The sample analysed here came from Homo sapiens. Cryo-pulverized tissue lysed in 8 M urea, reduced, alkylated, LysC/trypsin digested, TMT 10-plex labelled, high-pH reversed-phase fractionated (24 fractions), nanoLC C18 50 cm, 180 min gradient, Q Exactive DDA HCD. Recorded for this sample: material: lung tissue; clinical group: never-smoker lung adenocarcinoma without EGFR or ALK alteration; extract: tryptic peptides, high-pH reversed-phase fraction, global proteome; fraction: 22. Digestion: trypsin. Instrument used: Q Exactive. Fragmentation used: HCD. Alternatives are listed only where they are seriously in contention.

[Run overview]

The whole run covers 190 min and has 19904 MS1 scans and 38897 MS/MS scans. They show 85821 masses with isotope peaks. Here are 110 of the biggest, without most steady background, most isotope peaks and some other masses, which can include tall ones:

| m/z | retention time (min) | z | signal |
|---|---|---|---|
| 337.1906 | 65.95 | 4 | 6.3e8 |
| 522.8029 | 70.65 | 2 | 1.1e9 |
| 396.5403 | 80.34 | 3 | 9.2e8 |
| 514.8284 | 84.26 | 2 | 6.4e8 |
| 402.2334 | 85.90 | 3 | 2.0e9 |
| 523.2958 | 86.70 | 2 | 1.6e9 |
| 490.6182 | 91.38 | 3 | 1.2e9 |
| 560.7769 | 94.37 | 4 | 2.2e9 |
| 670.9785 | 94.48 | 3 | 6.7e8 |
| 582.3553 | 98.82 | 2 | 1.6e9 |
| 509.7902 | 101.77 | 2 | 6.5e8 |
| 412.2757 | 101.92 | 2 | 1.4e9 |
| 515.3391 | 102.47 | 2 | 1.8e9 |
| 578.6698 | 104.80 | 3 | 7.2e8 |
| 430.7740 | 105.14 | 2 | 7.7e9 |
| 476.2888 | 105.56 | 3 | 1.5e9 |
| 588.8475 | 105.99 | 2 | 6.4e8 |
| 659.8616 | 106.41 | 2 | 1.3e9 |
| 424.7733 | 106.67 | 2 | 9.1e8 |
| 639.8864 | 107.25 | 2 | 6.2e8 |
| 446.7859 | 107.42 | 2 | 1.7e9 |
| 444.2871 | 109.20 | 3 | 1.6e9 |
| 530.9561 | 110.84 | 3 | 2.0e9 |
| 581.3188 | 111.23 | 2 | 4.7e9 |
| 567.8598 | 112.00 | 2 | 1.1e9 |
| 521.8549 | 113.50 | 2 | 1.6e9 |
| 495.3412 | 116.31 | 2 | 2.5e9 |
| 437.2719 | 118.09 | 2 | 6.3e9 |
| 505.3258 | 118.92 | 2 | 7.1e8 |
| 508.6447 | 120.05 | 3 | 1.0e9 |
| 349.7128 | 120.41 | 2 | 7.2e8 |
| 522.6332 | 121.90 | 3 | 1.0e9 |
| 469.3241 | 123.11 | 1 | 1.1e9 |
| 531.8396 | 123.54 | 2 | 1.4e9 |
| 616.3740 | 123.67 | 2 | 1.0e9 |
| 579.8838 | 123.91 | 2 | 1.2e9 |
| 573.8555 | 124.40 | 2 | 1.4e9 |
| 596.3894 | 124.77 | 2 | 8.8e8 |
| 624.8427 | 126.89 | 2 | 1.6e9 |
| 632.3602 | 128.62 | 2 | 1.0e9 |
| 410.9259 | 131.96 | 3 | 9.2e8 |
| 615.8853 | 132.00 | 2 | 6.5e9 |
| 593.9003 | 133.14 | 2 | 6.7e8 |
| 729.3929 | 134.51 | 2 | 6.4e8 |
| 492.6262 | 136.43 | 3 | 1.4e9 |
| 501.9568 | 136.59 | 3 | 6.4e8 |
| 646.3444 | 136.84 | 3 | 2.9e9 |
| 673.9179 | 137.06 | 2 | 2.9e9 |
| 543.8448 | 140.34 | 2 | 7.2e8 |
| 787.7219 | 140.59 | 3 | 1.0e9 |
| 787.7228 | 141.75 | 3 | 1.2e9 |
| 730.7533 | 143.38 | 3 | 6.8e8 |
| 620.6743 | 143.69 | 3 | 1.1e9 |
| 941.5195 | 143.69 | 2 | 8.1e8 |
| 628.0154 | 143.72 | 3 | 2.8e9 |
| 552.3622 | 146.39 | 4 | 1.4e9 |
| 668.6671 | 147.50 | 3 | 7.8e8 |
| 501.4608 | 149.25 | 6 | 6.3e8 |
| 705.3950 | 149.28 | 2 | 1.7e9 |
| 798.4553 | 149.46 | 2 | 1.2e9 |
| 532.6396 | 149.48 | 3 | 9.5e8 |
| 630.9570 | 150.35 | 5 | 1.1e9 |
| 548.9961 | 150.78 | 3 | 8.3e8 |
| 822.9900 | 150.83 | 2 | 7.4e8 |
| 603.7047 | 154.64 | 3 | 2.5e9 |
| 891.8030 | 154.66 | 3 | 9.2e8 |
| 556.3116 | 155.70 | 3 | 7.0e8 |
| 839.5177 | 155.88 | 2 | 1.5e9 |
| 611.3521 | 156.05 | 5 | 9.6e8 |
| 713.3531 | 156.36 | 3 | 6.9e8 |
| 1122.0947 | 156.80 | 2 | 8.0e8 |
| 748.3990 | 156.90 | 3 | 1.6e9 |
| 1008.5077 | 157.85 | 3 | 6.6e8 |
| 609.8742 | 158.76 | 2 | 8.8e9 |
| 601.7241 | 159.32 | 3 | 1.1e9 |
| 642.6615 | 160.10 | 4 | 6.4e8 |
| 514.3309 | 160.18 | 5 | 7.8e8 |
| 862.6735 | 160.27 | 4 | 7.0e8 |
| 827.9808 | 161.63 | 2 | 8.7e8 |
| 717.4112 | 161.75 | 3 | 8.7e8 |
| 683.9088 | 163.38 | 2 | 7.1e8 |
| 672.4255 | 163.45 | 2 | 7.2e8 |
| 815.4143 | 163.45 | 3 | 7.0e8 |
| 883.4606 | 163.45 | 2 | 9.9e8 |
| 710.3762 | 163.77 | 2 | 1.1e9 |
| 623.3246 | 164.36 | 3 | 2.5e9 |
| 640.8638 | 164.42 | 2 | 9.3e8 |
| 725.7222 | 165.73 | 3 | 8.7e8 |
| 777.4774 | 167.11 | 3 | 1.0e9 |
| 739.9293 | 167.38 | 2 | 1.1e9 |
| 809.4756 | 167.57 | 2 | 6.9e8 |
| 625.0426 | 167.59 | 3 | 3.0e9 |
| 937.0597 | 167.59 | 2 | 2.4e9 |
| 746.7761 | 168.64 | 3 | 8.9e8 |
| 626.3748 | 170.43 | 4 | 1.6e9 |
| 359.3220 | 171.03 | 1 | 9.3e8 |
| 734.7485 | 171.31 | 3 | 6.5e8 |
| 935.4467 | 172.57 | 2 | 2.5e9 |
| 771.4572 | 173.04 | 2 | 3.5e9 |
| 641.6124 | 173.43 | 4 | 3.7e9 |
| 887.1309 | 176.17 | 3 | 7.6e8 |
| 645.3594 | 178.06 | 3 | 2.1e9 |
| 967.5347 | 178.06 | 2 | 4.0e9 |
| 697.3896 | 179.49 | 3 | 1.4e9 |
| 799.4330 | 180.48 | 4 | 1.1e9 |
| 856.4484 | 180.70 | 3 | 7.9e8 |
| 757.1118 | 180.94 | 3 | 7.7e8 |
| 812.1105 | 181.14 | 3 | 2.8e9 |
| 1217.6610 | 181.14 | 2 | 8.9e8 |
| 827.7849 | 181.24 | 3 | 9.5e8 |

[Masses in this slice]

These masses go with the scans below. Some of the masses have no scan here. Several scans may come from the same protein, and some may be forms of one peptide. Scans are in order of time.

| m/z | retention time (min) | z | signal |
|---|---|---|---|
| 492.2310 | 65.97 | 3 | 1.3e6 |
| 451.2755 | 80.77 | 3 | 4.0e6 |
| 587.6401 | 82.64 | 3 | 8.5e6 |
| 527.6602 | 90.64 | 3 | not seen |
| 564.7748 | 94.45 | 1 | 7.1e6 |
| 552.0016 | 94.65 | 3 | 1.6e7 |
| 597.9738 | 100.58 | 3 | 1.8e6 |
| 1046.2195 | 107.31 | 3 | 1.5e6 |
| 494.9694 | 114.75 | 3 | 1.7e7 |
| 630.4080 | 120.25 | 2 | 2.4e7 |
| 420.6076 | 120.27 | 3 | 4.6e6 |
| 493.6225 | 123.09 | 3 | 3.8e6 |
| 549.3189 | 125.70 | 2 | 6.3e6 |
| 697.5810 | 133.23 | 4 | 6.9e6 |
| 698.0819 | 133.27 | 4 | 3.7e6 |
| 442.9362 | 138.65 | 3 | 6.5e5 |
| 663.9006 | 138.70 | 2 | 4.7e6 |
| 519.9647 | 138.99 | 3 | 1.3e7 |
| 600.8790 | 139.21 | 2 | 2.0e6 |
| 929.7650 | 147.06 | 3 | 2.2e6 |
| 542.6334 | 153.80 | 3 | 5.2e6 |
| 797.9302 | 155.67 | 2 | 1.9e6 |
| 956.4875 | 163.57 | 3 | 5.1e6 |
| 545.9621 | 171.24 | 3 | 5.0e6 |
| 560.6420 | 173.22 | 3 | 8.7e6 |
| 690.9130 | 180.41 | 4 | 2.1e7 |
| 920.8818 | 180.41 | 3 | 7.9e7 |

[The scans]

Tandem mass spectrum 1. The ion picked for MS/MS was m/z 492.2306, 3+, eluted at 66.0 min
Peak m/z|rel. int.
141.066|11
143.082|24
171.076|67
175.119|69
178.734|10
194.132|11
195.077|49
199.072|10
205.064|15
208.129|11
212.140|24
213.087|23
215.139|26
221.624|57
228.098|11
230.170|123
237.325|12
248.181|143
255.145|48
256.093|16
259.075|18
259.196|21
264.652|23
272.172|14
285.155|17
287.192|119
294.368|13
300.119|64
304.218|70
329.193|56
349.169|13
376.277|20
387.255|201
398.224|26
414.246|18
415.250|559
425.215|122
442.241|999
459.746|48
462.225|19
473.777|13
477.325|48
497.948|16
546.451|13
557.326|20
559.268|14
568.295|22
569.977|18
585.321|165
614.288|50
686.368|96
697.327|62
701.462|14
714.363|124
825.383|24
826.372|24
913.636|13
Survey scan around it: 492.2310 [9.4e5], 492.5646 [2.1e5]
First choice: (tmt)-GQP(ox)GEM(ox)GDP(ox)GPR
Certainty: 0.75
Other possibilities: anything else - 0.25
Source protein: Collagen alpha-4(IV) chain (COL4A4, P53420), if the peptide is right
Annotation:
442.24 → y4
415.25 → b2
387.26 → a2
585.32 → b4
714.36 → b5
230.17 → whole tag
425.22 → y4-17
287.19 → b1
686.37 → a5
175.12 → y1
171.08 → internal P(ox)G
300.12 → internal P(ox)GE
697.33 → y7-64
221.62 → y4(2+)
329.19 → y3
614.29 → y6
255.15 → y2-17
398.22 → b2-17
143.08 → internal P(ox)G-28
826.37 → y8-64
568.30 → b4-17
259.20 → a1
557.33 → a4
205.06 → internal M(ox)G
272.17 → y2

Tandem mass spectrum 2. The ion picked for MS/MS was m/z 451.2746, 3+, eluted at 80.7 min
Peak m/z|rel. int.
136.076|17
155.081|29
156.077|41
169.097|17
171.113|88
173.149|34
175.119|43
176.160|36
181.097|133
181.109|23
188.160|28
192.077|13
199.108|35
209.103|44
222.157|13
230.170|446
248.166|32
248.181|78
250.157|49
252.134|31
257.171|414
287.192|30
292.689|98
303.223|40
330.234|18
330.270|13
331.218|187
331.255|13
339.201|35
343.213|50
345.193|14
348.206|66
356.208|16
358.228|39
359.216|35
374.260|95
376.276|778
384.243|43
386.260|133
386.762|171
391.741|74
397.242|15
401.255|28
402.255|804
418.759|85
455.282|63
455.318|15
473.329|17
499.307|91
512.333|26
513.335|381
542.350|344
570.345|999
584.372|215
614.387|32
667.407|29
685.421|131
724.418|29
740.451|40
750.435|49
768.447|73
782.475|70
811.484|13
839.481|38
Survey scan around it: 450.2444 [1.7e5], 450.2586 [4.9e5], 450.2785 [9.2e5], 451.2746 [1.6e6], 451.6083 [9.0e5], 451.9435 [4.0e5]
First choice: (tmt)-TAPAPTAHK(tmt)
Certainty: 0.99
Other possibilities: nothing close
Source protein: Histone H1.10 (H1-10, Q92522)
Annotation:
570.35 → b4
402.26 → b2
376.28 → y1
230.17 → whole tag
257.17 → y2(2+)
513.34 → y2
542.35 → a4
584.37 → y3
331.22 → b1
181.10 → internal PT-18
685.42 → y4
292.69 → y3(2+)
374.26 → a2
499.31 → b3
171.11 → internal PT-28
391.74 → y5(2+)
768.45 → b6
782.48 → y5
343.21 → y4(2+)
750.44 → b6-18
209.10 → internal AH
384.24 → b2-18
740.45 → a6
303.22 → a1
839.48 → b7
199.11 → internal PT
667.41 → y4-18
181.11 → internal AH-28
169.10 → internal AP
811.48 → a7

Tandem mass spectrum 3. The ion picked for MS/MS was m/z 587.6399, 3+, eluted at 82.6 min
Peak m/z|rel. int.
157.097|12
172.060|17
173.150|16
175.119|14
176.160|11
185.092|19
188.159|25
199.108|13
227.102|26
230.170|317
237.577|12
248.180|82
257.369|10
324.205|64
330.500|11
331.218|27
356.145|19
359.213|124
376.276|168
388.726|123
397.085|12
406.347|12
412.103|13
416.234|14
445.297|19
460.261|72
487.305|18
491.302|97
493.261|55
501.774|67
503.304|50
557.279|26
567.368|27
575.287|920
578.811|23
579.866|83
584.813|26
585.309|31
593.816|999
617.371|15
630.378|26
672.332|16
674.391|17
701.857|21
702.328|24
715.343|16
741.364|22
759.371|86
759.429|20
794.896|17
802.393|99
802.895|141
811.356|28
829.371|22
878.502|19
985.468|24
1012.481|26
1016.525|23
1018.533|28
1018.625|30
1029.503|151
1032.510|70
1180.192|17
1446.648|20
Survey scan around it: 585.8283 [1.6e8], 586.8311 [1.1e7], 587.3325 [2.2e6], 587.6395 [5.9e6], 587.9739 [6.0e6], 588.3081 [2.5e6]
First choice: (tmt)-ETDPSPEERDK(tmt)
Certainty: 0.99
Other possibilities: nothing close
Source protein: Band 4.1-like protein 1 (EPB41L1, Q9H4G0)
Annotation:
593.82 → y8(2+)
575.29 → b3
230.17 → whole tag
376.28 → y1
359.21 → b1
388.73 → y4(2+)
491.30 → y2
759.37 → b5
460.26 → b2
501.77 → y6(2+)
324.21 → y3(2+)
493.26 → y6-17(2+)
585.31 → y8-17(2+)
331.22 → a1
227.10 → internal PE
584.81 → y8-18(2+)
557.28 → b3-18
630.38 → y3-17
985.47 → b7
741.36 → b5-18
701.86 → y10(2+)
185.09 → internal PS
356.15 → internal PEE
199.11 → internal PE-28
157.10 → internal PS-28

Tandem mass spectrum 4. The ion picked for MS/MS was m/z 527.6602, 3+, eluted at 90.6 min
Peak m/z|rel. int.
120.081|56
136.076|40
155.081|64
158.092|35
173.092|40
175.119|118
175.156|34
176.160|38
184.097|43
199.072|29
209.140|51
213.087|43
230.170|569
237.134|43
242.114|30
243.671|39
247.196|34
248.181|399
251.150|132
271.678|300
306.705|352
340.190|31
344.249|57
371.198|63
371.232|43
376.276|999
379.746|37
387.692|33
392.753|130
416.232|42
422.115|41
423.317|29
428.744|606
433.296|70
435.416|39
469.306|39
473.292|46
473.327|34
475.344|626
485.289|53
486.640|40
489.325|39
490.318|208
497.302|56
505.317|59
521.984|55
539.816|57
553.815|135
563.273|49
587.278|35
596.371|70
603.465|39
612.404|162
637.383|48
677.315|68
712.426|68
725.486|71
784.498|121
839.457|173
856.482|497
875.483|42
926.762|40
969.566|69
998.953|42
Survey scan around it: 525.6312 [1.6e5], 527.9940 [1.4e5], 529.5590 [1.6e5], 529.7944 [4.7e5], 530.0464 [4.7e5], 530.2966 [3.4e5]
First choice: (tmt)-RQVQDLHVK(tmt)
Certainty: 0.98
Other possibilities: nothing close
Source protein: Protein Hook homolog 1 (HOOK1, Q9UJC3)
Annotation:
376.28 → y1
475.34 → y2
428.74 → b5(2+)
230.17 → whole tag
856.48 → b5
306.71 → y3(2+)
839.46 → b5-17
612.40 → y3
553.82 → b7(2+)
251.15 → internal LH
725.49 → y4
596.37 → b3-17
969.57 → b6
497.30 → b2-17
521.98 → precursor-17(3+)
485.29 → b6(2+)
209.14 → internal HV-28
237.13 → internal HV
371.23 → b4(2+)

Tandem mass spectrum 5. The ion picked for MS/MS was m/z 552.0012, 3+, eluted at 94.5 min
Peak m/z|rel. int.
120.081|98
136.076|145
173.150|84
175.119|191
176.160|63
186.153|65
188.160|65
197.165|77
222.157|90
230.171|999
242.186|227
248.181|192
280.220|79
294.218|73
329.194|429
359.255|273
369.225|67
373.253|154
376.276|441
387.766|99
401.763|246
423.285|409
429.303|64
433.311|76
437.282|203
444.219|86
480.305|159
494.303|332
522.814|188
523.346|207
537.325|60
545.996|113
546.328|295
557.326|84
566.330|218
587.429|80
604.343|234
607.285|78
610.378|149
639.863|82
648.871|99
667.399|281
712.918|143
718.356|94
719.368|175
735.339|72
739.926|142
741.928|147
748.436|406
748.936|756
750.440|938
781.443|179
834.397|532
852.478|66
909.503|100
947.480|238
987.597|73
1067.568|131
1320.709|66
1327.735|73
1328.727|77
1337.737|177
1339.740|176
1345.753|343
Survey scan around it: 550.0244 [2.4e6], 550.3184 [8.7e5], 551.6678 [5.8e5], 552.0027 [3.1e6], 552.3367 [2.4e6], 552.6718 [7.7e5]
First choice: (tmt)-K(tmt)GTGANGSFK(tmt)
Certainty: 0.99
Other possibilities: nothing close
Source protein: Histone H1.10 (H1-10, Q92522)
Annotation:
230.17 → whole tag
376.28 → y1
494.30 → b6(2+)
546.33 → precursor-17(3+)
667.40 → y4
401.76 → b4(2+)
566.33 → b8(2+)
523.35 → y2
437.28 → b5(2+)
522.81 → b7(2+)
781.44 → y5
373.25 → b3(2+)
610.38 → y3
1067.57 → y9
546.00 → precursor-18(3+)
909.50 → y7
120.08 → Imm-F
557.33 → b8-18(2+)
639.86 → b9(2+)
587.43 → b1
987.60 → b6
294.22 → b1(2+)
852.48 → y6

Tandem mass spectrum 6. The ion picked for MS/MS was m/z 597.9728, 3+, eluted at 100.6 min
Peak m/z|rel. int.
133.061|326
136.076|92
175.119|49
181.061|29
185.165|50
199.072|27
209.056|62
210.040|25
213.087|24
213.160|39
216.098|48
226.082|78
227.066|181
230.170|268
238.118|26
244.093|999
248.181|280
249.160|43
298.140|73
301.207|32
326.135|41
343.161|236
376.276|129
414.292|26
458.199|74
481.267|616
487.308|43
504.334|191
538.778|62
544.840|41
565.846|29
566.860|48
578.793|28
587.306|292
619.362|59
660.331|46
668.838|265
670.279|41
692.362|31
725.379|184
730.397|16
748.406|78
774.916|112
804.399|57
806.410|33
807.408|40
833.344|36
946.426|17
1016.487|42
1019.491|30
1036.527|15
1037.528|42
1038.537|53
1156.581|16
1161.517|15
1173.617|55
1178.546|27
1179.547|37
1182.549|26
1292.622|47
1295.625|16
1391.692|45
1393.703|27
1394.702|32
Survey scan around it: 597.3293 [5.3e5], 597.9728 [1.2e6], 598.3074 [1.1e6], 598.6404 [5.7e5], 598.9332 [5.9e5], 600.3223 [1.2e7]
First choice: DQVIYPDGREDQK(tmt)
Certainty: 0.99
Other possibilities: nothing close
Source protein: ATP-binding cassette sub-family D member 3 (ABCD3, P28288)
Annotation:
244.09 → b2
481.27 → y6(2+)
587.31 → y8(2+)
230.17 → whole tag
668.84 → y9(2+)
343.16 → b3
504.33 → y2
725.38 → y10(2+)
227.07 → b2-17
376.28 → y1
774.92 → y11(2+)
136.08 → Imm-Y
748.41 → y4
226.08 → b2-18
458.20 → internal DGRE
538.78 → y7(2+)
619.36 → y3
185.17 → internal VI-28
216.10 → a2
660.33 → y9-17(2+)
487.31 → y2-17
670.28 → internal PDGRED
326.14 → b3-17
213.16 → internal VI
578.79 → y8-17(2+)
213.09 → internal PD
730.40 → y4-18
1156.58 → y8-17

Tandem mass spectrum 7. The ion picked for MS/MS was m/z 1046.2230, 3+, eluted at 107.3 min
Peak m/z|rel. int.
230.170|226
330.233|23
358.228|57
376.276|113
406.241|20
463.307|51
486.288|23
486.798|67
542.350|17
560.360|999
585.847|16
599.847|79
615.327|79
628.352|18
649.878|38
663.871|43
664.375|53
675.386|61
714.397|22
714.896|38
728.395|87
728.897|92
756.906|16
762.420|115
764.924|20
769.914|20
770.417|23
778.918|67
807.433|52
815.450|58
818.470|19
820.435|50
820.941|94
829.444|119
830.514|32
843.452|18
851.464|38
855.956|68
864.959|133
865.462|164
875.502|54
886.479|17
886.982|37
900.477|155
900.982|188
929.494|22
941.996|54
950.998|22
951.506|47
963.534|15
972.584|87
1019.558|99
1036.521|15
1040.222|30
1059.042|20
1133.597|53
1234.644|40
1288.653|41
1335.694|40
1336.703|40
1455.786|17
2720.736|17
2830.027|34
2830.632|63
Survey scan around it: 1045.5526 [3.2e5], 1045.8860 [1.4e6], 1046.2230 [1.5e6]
First choice: no reliable match

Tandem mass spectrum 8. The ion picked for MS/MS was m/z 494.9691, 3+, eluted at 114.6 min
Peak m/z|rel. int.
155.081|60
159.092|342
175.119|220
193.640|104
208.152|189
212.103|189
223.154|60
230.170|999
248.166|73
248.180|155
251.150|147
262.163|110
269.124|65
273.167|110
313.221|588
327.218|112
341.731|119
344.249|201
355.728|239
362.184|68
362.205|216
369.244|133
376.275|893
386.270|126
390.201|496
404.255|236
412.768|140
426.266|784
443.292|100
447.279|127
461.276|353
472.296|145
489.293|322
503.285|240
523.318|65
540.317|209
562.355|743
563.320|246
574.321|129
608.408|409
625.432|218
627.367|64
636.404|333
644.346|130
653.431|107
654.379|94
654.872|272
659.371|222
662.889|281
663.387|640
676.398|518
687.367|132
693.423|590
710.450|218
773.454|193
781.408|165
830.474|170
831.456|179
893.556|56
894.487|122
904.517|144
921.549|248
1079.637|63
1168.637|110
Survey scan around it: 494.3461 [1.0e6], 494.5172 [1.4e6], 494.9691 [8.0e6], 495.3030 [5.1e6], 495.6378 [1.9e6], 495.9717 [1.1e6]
First choice: (tmt)-RGPLGPNWK(tmt)
Certainty: 0.99
Other possibilities: nothing close
Source protein: Phosphatidylinositol transfer protein alpha isoform (PITPNA, Q00169) (or a close relative)
Annotation:
230.17 → whole tag
376.28 → y1
426.27 → b2-17
562.36 → y2
693.42 → b5-17
676.40 → y3
461.28 → b7(2+)
159.09 → Imm-W
636.40 → b4-17
489.29 → precursor-17(3+)
921.55 → b7
355.73 → b5(2+)
404.26 → b6(2+)
659.37 → y3-17
625.43 → a4
710.45 → b5
773.45 → y4
212.10 → internal PN
830.47 → y5
904.52 → b7-17
386.27 → b1
327.22 → b4(2+)
262.16 → b3-17(2+)
273.17 → y2-17(2+)
653.43 → b4
193.64 → b1(2+)
443.29 → b2
523.32 → b3-17
269.12 → internal GPN
155.08 → internal GP
893.56 → a7

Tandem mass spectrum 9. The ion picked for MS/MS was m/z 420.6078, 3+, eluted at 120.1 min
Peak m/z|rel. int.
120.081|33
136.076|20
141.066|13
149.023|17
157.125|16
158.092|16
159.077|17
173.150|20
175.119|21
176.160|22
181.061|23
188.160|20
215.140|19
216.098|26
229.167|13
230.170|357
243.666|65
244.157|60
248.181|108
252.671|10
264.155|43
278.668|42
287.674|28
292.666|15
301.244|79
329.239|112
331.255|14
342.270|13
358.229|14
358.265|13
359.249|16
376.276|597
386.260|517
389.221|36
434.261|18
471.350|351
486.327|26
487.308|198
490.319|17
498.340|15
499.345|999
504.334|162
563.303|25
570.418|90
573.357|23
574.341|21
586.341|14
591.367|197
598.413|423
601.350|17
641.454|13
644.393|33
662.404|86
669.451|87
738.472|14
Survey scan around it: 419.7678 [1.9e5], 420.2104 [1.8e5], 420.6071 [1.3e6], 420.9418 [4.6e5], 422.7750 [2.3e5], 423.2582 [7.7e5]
First choice: (tmt)-VGLVASQK(tmt)
Certainty: 0.99
Other possibilities: nothing close
Source protein: Lysosomal acid glucosylceramidase (GBA1, P04062)
Annotation:
499.35 → b3
376.28 → y1
386.26 → b2
598.41 → b4
230.17 → whole tag
471.35 → a3
487.31 → y2-17
591.37 → y3
504.33 → y2
329.24 → b1
570.42 → a4
669.45 → b5
662.40 → y4
301.24 → a1
244.16 → y2-17(2+)
644.39 → y4-18
287.67 → y3-17(2+)
216.10 → internal SQ
486.33 → y2-18
573.36 → y3-18
574.34 → y3-17
159.08 → internal AS
359.25 → y1-17
738.47 → b6-18
358.27 → a2
141.07 → internal AS-18
641.45 → a5
252.67 → y2(2+)

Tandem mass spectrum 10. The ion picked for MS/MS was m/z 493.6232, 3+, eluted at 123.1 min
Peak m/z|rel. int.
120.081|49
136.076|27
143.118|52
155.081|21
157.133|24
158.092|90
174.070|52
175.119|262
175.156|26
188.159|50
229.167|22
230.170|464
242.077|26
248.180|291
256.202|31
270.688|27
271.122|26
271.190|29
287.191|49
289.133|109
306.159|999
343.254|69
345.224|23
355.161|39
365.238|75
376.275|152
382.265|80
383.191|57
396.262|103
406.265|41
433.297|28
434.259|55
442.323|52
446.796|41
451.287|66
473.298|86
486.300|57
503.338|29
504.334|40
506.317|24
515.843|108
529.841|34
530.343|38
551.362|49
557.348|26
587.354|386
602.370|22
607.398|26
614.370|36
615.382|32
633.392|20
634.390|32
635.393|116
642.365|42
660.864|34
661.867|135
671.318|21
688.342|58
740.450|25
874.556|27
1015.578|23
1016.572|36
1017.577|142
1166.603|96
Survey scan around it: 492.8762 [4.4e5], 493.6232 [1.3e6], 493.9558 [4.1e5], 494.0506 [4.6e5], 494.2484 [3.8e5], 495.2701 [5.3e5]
First choice: (tmt)-GFK(tmt)PGLDMR
Certainty: 0.99
Other possibilities: nothing close
Source protein: Liprin-beta-1 (PPFIBP1, Q86W92)
Annotation:
306.16 → y2
230.17 → whole tag
587.35 → b7(2+)
175.12 → y1
289.13 → y2-17
396.26 → b3(2+)
158.09 → y1-17
473.30 → b5(2+)
688.34 → y6
383.19 → internal PGLD
434.26 → b2
287.19 → b1
120.08 → Imm-F
406.27 → a2
530.34 → b6(2+)+i
529.84 → b6(2+)
671.32 → y6-17
155.08 → internal PG

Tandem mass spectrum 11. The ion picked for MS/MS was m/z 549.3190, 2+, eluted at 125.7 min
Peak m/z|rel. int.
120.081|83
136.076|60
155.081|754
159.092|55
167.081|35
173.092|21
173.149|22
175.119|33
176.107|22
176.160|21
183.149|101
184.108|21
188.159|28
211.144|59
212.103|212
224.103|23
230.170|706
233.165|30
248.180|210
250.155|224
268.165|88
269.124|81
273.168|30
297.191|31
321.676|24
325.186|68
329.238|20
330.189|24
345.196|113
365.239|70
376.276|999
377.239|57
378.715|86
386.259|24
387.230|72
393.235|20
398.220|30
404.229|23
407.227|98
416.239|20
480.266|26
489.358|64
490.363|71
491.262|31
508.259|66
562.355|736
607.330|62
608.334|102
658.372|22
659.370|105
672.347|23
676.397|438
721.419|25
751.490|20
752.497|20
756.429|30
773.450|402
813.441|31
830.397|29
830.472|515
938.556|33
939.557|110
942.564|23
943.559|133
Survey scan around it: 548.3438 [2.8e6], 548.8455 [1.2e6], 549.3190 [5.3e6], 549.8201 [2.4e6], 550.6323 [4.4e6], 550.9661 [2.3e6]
Against scan 8, this peptide measures about 385.26 Da lighter. Shared peaks include scan 8's y1, y2, y3, y4 and y5. Shifted by that mass: scan 8's b4 to 268.17 (b3 here), b5 to 325.19 (b4 here).
First choice: GPLGPNWK(tmt)
Certainty: 0.99
Other possibilities: nothing close
Source protein: Phosphatidylinositol transfer protein alpha isoform (PITPNA, Q00169) (or a close relative)
Annotation:
376.28 → y1
155.08 → b2
562.36 → y2
230.17 → whole tag
830.47 → y5
676.40 → y3
773.45 → y4
250.16 → b3-18
212.10 → internal PN
943.56 → y6
659.37 → y3-17
183.15 → internal PL-28
407.23 → y5-17(2+)
268.17 → b3
378.72 → y4-17(2+)
269.12 → internal GPN
387.23 → y4(2+)
325.19 → b4
211.14 → internal PL
159.09 → Imm-W
813.44 → y5-17
297.19 → a4
756.43 → y4-17
404.23 → b5-18
184.11 → internal PN-28

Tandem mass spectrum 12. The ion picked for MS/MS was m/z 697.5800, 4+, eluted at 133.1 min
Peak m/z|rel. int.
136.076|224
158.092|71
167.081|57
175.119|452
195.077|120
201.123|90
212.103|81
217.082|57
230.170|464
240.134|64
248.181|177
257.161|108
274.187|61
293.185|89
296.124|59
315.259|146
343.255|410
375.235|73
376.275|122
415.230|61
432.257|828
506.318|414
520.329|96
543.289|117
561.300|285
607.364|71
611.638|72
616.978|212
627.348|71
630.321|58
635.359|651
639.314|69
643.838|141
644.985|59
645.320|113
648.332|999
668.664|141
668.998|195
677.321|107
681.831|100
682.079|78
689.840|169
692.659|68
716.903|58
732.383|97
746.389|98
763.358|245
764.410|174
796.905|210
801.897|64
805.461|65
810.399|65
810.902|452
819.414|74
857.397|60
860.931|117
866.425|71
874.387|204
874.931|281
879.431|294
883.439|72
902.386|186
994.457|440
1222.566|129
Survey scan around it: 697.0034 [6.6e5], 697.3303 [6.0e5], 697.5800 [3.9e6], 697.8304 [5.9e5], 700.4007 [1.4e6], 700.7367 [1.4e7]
First choice: (tmt)-LYEEDDLDRLEQM(ox)EDSEGTVR
Certainty: 0.90
Other possibilities: nothing close
Source protein: Liprin-beta-1 (PPFIBP1, Q86W92)
Annotation:
648.33 → y6
432.26 → y4
635.36 → b3
230.17 → whole tag
175.12 → y1
810.90 → b11(2+)
994.46 → b6
506.32 → b2
343.26 → b1
879.43 → b5
561.30 → y5
874.93 → b12(2+)
763.36 → y7
136.08 → Imm-Y
874.39 → y8-18
764.41 → b4
689.84 → b9(2+)
315.26 → a1
1222.57 → b8
543.29 → y5-18
257.16 → y2-17
201.12 → internal TV
375.24 → y3
607.36 → a3
866.43 → b12-17(2+)
158.09 → y1-17
801.90 → b11-18(2+)
415.23 → y4-17
274.19 → y2
630.32 → y6-18
217.08 → internal SE

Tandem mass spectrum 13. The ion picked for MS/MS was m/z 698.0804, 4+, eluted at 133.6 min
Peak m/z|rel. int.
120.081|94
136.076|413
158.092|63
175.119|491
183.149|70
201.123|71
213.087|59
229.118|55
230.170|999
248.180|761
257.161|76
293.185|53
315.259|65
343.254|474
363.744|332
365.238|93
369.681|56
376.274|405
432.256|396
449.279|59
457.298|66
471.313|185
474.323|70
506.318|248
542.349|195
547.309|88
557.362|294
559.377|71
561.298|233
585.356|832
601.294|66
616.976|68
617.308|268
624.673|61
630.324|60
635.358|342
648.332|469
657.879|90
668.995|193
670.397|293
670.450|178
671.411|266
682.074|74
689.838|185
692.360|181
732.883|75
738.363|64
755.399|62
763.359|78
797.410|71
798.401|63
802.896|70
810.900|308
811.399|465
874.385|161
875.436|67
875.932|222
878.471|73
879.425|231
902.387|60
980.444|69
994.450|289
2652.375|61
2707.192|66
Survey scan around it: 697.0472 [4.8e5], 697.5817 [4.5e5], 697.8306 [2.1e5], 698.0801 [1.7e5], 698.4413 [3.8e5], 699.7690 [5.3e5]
First choice: (tmt)-LYEEDDLDRLEQM(ox)EDSEGTVR picked at isotope +2
Certainty: 0.98
Other possibilities: nothing close
Source protein: Liprin-beta-1 (PPFIBP1, Q86W92)
Annotation:
230.17 → whole tag
175.12 → y1
343.25 → b1
648.33 → y6
811.40 → b11(2+)+i
136.08 → Imm-Y
432.26 → y4
635.36 → b3
810.90 → b11(2+)
994.45 → b6
506.32 → b2
561.30 → y5
879.43 → b5
689.84 → b9(2+)
874.39 → y8-18
763.36 → y7
257.16 → y2-17
315.26 → a1
158.09 → y1-17
630.32 → y6-18

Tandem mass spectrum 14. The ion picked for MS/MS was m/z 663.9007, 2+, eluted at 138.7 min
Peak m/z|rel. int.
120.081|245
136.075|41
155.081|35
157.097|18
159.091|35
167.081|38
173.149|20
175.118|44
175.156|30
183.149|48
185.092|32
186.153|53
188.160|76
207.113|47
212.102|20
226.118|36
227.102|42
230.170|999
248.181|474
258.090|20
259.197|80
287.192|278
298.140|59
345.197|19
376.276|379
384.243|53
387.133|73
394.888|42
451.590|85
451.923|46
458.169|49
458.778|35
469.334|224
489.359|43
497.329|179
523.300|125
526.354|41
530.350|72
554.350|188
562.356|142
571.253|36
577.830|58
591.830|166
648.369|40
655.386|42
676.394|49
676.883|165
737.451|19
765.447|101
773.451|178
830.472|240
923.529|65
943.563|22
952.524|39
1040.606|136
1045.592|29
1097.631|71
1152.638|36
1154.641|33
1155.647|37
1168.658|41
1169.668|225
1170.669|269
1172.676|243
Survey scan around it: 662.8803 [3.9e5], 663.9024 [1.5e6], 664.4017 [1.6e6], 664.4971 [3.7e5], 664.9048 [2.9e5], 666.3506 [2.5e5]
Against scan 11, the neutral mass is about 229.16 Da heavier. Shared peaks include scan 11's y1, y2, y3, y4, y5 and y6. Shifted by that mass: scan 11's b2 to 384.24, b3 to 497.33, b4 to 554.35.
First choice: (tmt)-GPLGPNWK(tmt)
Certainty: 0.99
Other possibilities: nothing close
Source protein: Phosphatidylinositol transfer protein alpha isoform (PITPNA, Q00169) (or a close relative)
Annotation:
230.17 → whole tag
376.28 → y1
287.19 → b1
830.47 → y5
469.33 → a3
554.35 → b4
497.33 → b3
773.45 → y4
562.36 → y2
1040.61 → y7
765.45 → b6
259.20 → a1
384.24 → b2
676.39 → y3
655.39 → precursor-17(2+)
526.35 → a4
159.09 → Imm-W
943.56 → y6
737.45 → a6

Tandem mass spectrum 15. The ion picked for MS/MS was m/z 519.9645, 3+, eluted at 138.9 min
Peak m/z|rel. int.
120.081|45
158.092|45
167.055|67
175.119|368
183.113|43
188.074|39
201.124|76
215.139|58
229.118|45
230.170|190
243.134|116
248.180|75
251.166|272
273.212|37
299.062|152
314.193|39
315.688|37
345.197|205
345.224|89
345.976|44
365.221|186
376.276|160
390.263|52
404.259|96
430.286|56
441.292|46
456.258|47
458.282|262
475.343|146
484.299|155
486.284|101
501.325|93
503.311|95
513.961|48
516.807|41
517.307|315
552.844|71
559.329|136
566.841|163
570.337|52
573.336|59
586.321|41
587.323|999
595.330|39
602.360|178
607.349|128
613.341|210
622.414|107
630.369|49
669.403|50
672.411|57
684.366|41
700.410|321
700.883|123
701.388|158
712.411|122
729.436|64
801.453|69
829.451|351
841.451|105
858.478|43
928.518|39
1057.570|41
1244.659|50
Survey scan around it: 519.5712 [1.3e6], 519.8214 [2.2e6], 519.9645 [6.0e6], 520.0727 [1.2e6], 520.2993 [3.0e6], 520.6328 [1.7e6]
First choice: (tmt)-DLEIEVEGLRR
Certainty: 0.99
Other possibilities: nothing close
Source protein: Keratin, type I cytoskeletal 23 (KRT23, Q9C075) (or a close relative), a common contaminant
Annotation:
587.32 → b3
175.12 → y1
829.45 → b5
700.41 → b4
251.17 → y4(2+)
458.28 → b2
613.34 → y5-17
345.20 → b1
230.17 → whole tag
365.22 → y6(2+)
484.30 → y4-17
559.33 → a3
607.35 → y10(2+)
712.41 → y6-17
243.13 → internal LE
841.45 → y7-17
486.28 → y8(2+)
501.33 → y4
201.12 → internal EV-28
801.45 → a5
729.44 → y6
215.14 → internal LE-28
672.41 → a4
430.29 → a2
630.37 → y5
513.96 → precursor-18(3+)
456.26 → internal EGLR
229.12 → internal EV
158.09 → y1-17
858.48 → y7
1057.57 → b7
314.19 → y2-17
928.52 → b6
315.69 → y5(2+)

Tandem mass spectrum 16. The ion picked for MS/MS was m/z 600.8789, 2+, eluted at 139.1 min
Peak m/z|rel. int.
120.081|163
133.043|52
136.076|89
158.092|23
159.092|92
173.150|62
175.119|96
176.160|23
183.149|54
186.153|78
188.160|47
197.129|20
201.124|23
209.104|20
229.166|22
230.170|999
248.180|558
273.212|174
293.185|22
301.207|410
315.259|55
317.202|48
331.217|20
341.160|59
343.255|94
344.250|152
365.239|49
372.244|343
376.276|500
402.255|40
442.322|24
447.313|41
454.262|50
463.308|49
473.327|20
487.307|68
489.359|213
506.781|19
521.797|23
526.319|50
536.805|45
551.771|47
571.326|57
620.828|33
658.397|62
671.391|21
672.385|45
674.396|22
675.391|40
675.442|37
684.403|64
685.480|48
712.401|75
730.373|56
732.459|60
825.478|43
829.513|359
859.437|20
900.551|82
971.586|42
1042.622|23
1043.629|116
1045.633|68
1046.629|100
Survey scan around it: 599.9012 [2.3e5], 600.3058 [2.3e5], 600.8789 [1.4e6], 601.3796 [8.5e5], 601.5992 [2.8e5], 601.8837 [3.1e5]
First choice: (tmt)-AAPGWLK(tmt)
Certainty: 0.99
Other possibilities: nothing close
Source protein: SAYSvFN domain-containing protein 1 (SAYSD1, Q9NPB0)
Annotation:
230.17 → whole tag
376.28 → y1
301.21 → b1
829.51 → y5
372.24 → b2
489.36 → y2
273.21 → a1
344.25 → a2
159.09 → Imm-W
900.55 → y6
712.40 → b5
684.40 → a5
732.46 → y4
341.16 → internal PGW
526.32 → b4
825.48 → b6
675.44 → y3

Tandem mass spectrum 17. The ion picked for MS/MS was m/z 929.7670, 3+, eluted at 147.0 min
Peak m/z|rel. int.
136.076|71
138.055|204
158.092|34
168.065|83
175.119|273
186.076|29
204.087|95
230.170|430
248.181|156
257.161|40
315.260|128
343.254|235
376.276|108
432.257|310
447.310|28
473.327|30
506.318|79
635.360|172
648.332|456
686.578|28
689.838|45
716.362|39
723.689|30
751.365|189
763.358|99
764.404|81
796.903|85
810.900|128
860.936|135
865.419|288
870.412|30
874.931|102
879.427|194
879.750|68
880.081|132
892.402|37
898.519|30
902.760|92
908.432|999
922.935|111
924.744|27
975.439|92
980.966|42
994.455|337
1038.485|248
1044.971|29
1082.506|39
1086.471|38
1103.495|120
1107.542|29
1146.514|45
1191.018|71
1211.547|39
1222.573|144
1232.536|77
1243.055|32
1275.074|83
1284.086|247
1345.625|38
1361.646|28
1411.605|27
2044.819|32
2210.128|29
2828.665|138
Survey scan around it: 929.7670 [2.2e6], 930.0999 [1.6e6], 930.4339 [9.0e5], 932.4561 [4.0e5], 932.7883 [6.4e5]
The same neutral mass as scan 12, at another charge, but 14 min later. The peaks in common include scan 12's b8, b9(2+), b11(2+), b12(2+), y1, y4, y6 and y7.
First choice: (tmt)-LYEEDDLDRLEQM(ox)EDSEGTVR
Certainty: 0.99
Other possibilities: nothing close
Source protein: Liprin-beta-1 (PPFIBP1, Q86W92)
Annotation:
908.43 → precursor-64(3+)
648.33 → y6
230.17 → whole tag
994.46 → b6
432.26 → y4
175.12 → y1
343.25 → b1
879.43 → b5
635.36 → b3
1222.57 → b8
315.26 → a1
810.90 → b11(2+)
1103.50 → y10-64
874.93 → b12(2+)
763.36 → y7
975.44 → y9-64
764.40 → b4
506.32 → b2
1232.54 → y11-64
136.08 → Imm-Y
689.84 → b9(2+)
257.16 → y2-17
1345.63 → y12-64
892.40 → y8
158.09 → y1-17
1107.54 → b7
1361.65 → b9-17

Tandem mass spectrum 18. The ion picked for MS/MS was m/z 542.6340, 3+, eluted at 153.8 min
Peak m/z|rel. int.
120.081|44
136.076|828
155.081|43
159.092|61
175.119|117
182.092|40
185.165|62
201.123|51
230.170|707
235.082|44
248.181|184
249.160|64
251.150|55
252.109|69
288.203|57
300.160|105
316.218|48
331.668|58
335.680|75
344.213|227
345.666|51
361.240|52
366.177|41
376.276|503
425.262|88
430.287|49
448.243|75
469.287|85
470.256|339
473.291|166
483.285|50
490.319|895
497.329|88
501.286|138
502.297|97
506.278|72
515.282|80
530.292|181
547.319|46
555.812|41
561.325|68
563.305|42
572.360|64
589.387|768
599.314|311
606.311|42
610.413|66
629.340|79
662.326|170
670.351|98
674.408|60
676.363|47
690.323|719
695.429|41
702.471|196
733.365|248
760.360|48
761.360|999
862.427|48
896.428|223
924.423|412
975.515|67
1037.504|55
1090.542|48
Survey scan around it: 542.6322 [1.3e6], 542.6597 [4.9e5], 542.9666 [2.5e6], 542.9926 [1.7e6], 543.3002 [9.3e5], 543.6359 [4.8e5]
First choice: (tmt)-NWC(cam)AYIVNK(tmt)
Certainty: 0.99
Other possibilities: nothing close
Source protein: EMILIN-2 (EMILIN2, Q9BXX0)
Annotation:
761.36 → b4
490.32 → y2
136.08 → Imm-Y
589.39 → y3
690.32 → b3
230.17 → whole tag
376.28 → y1
924.42 → b5
733.37 → a4
344.21 → b1
896.43 → a5
702.47 → y4
530.29 → b2
662.33 → a3
473.29 → y2-17
502.30 → a2
572.36 → y3-17
159.09 → Imm-W
1037.50 → b6
316.22 → a1

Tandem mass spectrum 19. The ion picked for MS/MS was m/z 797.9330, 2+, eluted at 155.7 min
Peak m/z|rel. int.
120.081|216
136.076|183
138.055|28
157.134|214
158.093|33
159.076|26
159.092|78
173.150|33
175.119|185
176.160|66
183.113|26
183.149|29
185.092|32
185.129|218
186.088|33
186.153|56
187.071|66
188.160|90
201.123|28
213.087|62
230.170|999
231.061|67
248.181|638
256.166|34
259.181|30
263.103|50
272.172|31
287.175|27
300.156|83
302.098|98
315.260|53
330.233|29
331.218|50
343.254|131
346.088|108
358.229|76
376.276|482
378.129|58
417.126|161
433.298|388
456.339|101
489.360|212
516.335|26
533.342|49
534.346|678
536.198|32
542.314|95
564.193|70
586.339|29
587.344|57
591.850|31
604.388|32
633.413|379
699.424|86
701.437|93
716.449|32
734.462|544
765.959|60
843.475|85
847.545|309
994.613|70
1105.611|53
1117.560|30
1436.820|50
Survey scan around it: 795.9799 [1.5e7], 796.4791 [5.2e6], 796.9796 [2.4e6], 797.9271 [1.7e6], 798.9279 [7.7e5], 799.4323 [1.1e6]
First choice: ALADDDFLTVTGK(tmt)
Certainty: 0.99
Other possibilities: nothing close
Source protein: DNA replication licensing factor MCM4 (MCM4, P33991)
Annotation:
230.17 → whole tag
534.35 → y3
734.46 → y5
376.28 → y1
433.30 → y2
633.41 → y4
847.55 → y6
185.13 → b2
120.08 → Imm-F
157.13 → a2
417.13 → internal ADDD
346.09 → internal DDD
302.10 → internal ADD
300.16 → internal LAD
994.61 → y7
231.06 → internal DD
187.07 → internal AD
378.13 → internal DDF
263.10 → internal DF
256.17 → b3
716.45 → y5-18
201.12 → internal TV
516.34 → y3-18
159.08 → internal TG
183.11 → internal TV-18

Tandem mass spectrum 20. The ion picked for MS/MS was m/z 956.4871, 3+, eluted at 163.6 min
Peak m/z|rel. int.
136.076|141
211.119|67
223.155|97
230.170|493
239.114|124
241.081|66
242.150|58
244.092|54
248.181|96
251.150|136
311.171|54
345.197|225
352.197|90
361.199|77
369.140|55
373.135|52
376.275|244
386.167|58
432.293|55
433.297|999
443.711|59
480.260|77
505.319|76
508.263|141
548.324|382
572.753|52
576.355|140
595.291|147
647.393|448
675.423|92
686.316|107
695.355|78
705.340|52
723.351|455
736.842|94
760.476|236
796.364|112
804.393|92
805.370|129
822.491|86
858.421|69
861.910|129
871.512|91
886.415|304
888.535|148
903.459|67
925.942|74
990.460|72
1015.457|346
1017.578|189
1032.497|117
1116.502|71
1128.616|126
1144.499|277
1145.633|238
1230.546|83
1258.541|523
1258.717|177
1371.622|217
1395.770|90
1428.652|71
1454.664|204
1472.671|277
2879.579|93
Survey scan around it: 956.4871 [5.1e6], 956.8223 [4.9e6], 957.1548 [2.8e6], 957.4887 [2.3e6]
First choice: (tmt)-DYSQYEENITHLQEQIVDGK(tmt)
Certainty: 0.99
Other possibilities: nothing close
Source protein: Keratin, type I cytoskeletal 23 (KRT23, Q9C075) (or a close relative), a common contaminant
Annotation:
433.30 → y2
1258.54 → b8
230.17 → whole tag
723.35 → b4
647.39 → y4
548.32 → y3
1015.46 → b6
886.42 → b5
1144.50 → b7
1472.67 → b10
376.28 → y1
1145.63 → y8
760.48 → y5
345.20 → b1
1371.62 → b9
1454.66 → b10-18
1017.58 → y7
1258.72 → y9
888.54 → y6
595.29 → b3
136.08 → Imm-Y
508.26 → b2
251.15 → internal HL
861.91 → b12(2+)
805.37 → b11(2+)
1128.62 → y8-17
239.11 → internal TH
796.36 → b11-18(2+)
223.16 → internal HL-28
871.51 → y6-17
1395.77 → y10
352.20 → internal ITH
1230.55 → a8
695.36 → a4
480.26 → a2
925.94 → b13(2+)
990.46 → b14(2+)
1116.50 → a7
858.42 → a5
211.12 → internal TH-28
386.17 → internal QEQ
242.15 → internal LQ
244.09 → internal EN
705.34 → b4-18
373.14 → internal EEN

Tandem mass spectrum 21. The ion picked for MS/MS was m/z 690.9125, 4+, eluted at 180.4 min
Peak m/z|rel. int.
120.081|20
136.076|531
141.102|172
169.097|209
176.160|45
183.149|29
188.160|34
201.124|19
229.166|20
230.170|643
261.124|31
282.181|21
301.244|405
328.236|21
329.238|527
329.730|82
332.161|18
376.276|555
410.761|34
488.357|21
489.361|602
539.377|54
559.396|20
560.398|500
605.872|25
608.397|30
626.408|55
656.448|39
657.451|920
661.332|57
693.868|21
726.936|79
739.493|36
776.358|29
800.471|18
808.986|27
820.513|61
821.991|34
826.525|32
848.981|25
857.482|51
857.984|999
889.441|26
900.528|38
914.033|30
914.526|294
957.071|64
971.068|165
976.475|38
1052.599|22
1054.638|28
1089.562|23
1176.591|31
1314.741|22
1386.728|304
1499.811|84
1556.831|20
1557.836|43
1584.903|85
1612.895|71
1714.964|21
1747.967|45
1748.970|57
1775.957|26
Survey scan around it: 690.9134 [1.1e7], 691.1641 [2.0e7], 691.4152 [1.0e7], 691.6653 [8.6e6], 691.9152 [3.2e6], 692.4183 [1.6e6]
First choice: (tmt)-VPISLSIDRLEFDLLYPAIK(tmt)
Certainty: 0.99
Other possibilities: nothing close
Source protein: BPI fold-containing family B member 1 (BPIFB1, Q8TDL5)
Annotation:
857.98 → b13(2+)
657.45 → y4
230.17 → whole tag
489.36 → y2
376.28 → y1
136.08 → Imm-Y
329.24 → b1
560.40 → y3
301.24 → a1
914.53 → b14(2+)
169.10 → internal PA
141.10 → internal PA-28
971.07 → b15(2+)
726.94 → b11(2+)
820.51 → y5
626.41 → b4
539.38 → b3
739.49 → b5
410.76 → y5(2+)
826.53 → b6
261.12 → internal YP
608.40 → b4-18
1054.64 → b8
848.98 → b13-18(2+)
605.87 → b9(2+)
1052.60 → b16(2+)
1714.96 → b13
282.18 → internal PAI
120.08 → Imm-F
201.12 → internal IS
800.47 → b12(2+)
332.16 → internal YPA

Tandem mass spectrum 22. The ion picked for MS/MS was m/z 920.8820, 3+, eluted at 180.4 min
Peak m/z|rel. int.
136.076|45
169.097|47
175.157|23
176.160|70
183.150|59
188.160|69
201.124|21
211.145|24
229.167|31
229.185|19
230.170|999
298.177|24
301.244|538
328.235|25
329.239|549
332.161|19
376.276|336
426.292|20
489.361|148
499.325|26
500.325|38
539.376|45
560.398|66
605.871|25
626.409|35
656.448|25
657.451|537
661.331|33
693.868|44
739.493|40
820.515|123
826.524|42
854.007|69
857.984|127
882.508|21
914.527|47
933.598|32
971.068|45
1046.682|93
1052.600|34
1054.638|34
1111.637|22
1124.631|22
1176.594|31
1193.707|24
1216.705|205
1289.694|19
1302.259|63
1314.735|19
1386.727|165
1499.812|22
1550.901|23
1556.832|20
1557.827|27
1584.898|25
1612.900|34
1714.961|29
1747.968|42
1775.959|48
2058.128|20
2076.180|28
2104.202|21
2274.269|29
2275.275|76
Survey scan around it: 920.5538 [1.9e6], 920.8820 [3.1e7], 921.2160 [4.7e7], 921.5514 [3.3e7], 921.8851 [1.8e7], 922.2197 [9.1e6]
The same neutral mass as scan 21, in a different charge state and at about the same time. Recurring here: that scan's b14(2+), b15(2+), b16(2+), y1, y2, y3, y4 and y5.
First choice: (tmt)-VPISLSIDRLEFDLLYPAIK(tmt)
Certainty: 0.99
Other possibilities: nothing close
Source protein: BPI fold-containing family B member 1 (BPIFB1, Q8TDL5)
Annotation:
230.17 → whole tag
329.24 → b1
301.24 → a1
657.45 → y4
376.28 → y1
1216.71 → y19(2+)
489.36 → y2
857.98 → b13(2+)
820.52 → y5
1046.68 → y7
854.01 → y12(2+)
560.40 → y3
183.15 → internal PI-28
169.10 → internal PA
914.53 → b14(2+)
136.08 → Imm-Y
539.38 → b3
971.07 → b15(2+)
826.52 → b6
739.49 → b5
626.41 → b4
1054.64 → b8
1052.60 → b16(2+)
933.60 → y6
1714.96 → b13
605.87 → b9(2+)
298.18 → internal PIS
211.15 → internal PI
1193.71 → b9-17
1550.90 → y11
1111.64 → y17(2+)
201.12 → internal IS
2104.20 → b16
426.29 → b2
332.16 → internal YPA

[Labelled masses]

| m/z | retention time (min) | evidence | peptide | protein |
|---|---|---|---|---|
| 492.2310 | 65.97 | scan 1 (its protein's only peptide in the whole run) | (tmt)-GQP(ox)GEM(ox)GDP(ox)GPR (uncertain) | COL4A4, if the peptide is right (rests on one peptide) |
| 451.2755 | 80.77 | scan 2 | (tmt)-TAPAPTAHK(tmt) | H1-10 |
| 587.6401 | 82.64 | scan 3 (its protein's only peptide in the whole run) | (tmt)-ETDPSPEERDK(tmt) | EPB41L1 (rests on one peptide) |
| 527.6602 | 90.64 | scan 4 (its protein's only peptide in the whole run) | (tmt)-RQVQDLHVK(tmt) | HOOK1 (rests on one peptide) |
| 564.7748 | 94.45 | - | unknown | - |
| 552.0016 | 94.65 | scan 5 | (tmt)-K(tmt)GTGANGSFK(tmt) | H1-10 |
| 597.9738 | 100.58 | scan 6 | DQVIYPDGREDQK(tmt) | ABCD3 |
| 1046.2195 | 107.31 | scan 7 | unknown | - |
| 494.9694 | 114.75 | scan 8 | (tmt)-RGPLGPNWK(tmt) | PITPNA (or a close relative) |
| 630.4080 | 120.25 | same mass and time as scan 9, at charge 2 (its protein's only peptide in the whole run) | (tmt)-VGLVASQK(tmt) | GBA1 (rests on one peptide) |
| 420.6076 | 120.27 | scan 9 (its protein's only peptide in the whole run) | (tmt)-VGLVASQK(tmt) | GBA1 (rests on one peptide) |
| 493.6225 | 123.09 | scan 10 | (tmt)-GFK(tmt)PGLDMR | PPFIBP1 |
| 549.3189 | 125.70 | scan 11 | GPLGPNWK(tmt) | PITPNA (or a close relative) |
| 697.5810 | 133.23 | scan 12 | (tmt)-LYEEDDLDRLEQM(ox)EDSEGTVR | PPFIBP1 |
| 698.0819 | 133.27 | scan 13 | (tmt)-LYEEDDLDRLEQM(ox)EDSEGTVR picked at isotope +2 | PPFIBP1 |
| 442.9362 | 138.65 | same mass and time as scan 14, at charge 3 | (tmt)-GPLGPNWK(tmt) | PITPNA (or a close relative) |
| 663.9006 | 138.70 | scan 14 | (tmt)-GPLGPNWK(tmt) | PITPNA (or a close relative) |
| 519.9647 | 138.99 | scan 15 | (tmt)-DLEIEVEGLRR | KRT23 (or a close relative), a contaminant |
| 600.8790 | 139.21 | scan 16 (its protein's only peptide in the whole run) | (tmt)-AAPGWLK(tmt) | SAYSD1 (rests on one peptide) |
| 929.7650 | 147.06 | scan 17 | (tmt)-LYEEDDLDRLEQM(ox)EDSEGTVR | PPFIBP1 |
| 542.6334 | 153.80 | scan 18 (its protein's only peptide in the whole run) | (tmt)-NWC(cam)AYIVNK(tmt) | EMILIN2 (rests on one peptide) |
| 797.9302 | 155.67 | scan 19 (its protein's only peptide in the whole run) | ALADDDFLTVTGK(tmt) | MCM4 (rests on one peptide) |
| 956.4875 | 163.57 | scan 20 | (tmt)-DYSQYEENITHLQEQIVDGK(tmt) | KRT23 (or a close relative), a contaminant |
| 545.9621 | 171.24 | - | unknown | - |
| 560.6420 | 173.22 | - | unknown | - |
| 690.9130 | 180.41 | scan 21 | (tmt)-VPISLSIDRLEFDLLYPAIK(tmt) | BPIFB1 |
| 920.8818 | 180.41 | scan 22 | (tmt)-VPISLSIDRLEFDLLYPAIK(tmt) | BPIFB1 |

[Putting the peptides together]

- Scans 2 and 5: 2 peptides of Histone H1.10 (H1-10, Q92522). These scans cover residues 106-115 and 135-143 of its 213 residues.
- Scans 8, 11 and 14: 2 peptides of Phosphatidylinositol transfer protein alpha isoform (PITPNA, Q00169). These scans cover residues 170-178 of its 270 residues. Each could also come from a close relative.
- Scans 10, 12, 13 and 17: 2 peptides of Liprin-beta-1 (PPFIBP1, Q86W92). These scans cover residues 941-970 of its 1011 residues.
- Scans 15 and 20: 2 peptides of Keratin, type I cytoskeletal 23 (KRT23, Q9C075), a common contaminant. These scans cover residues 118-137 and 170-180 of its 422 residues.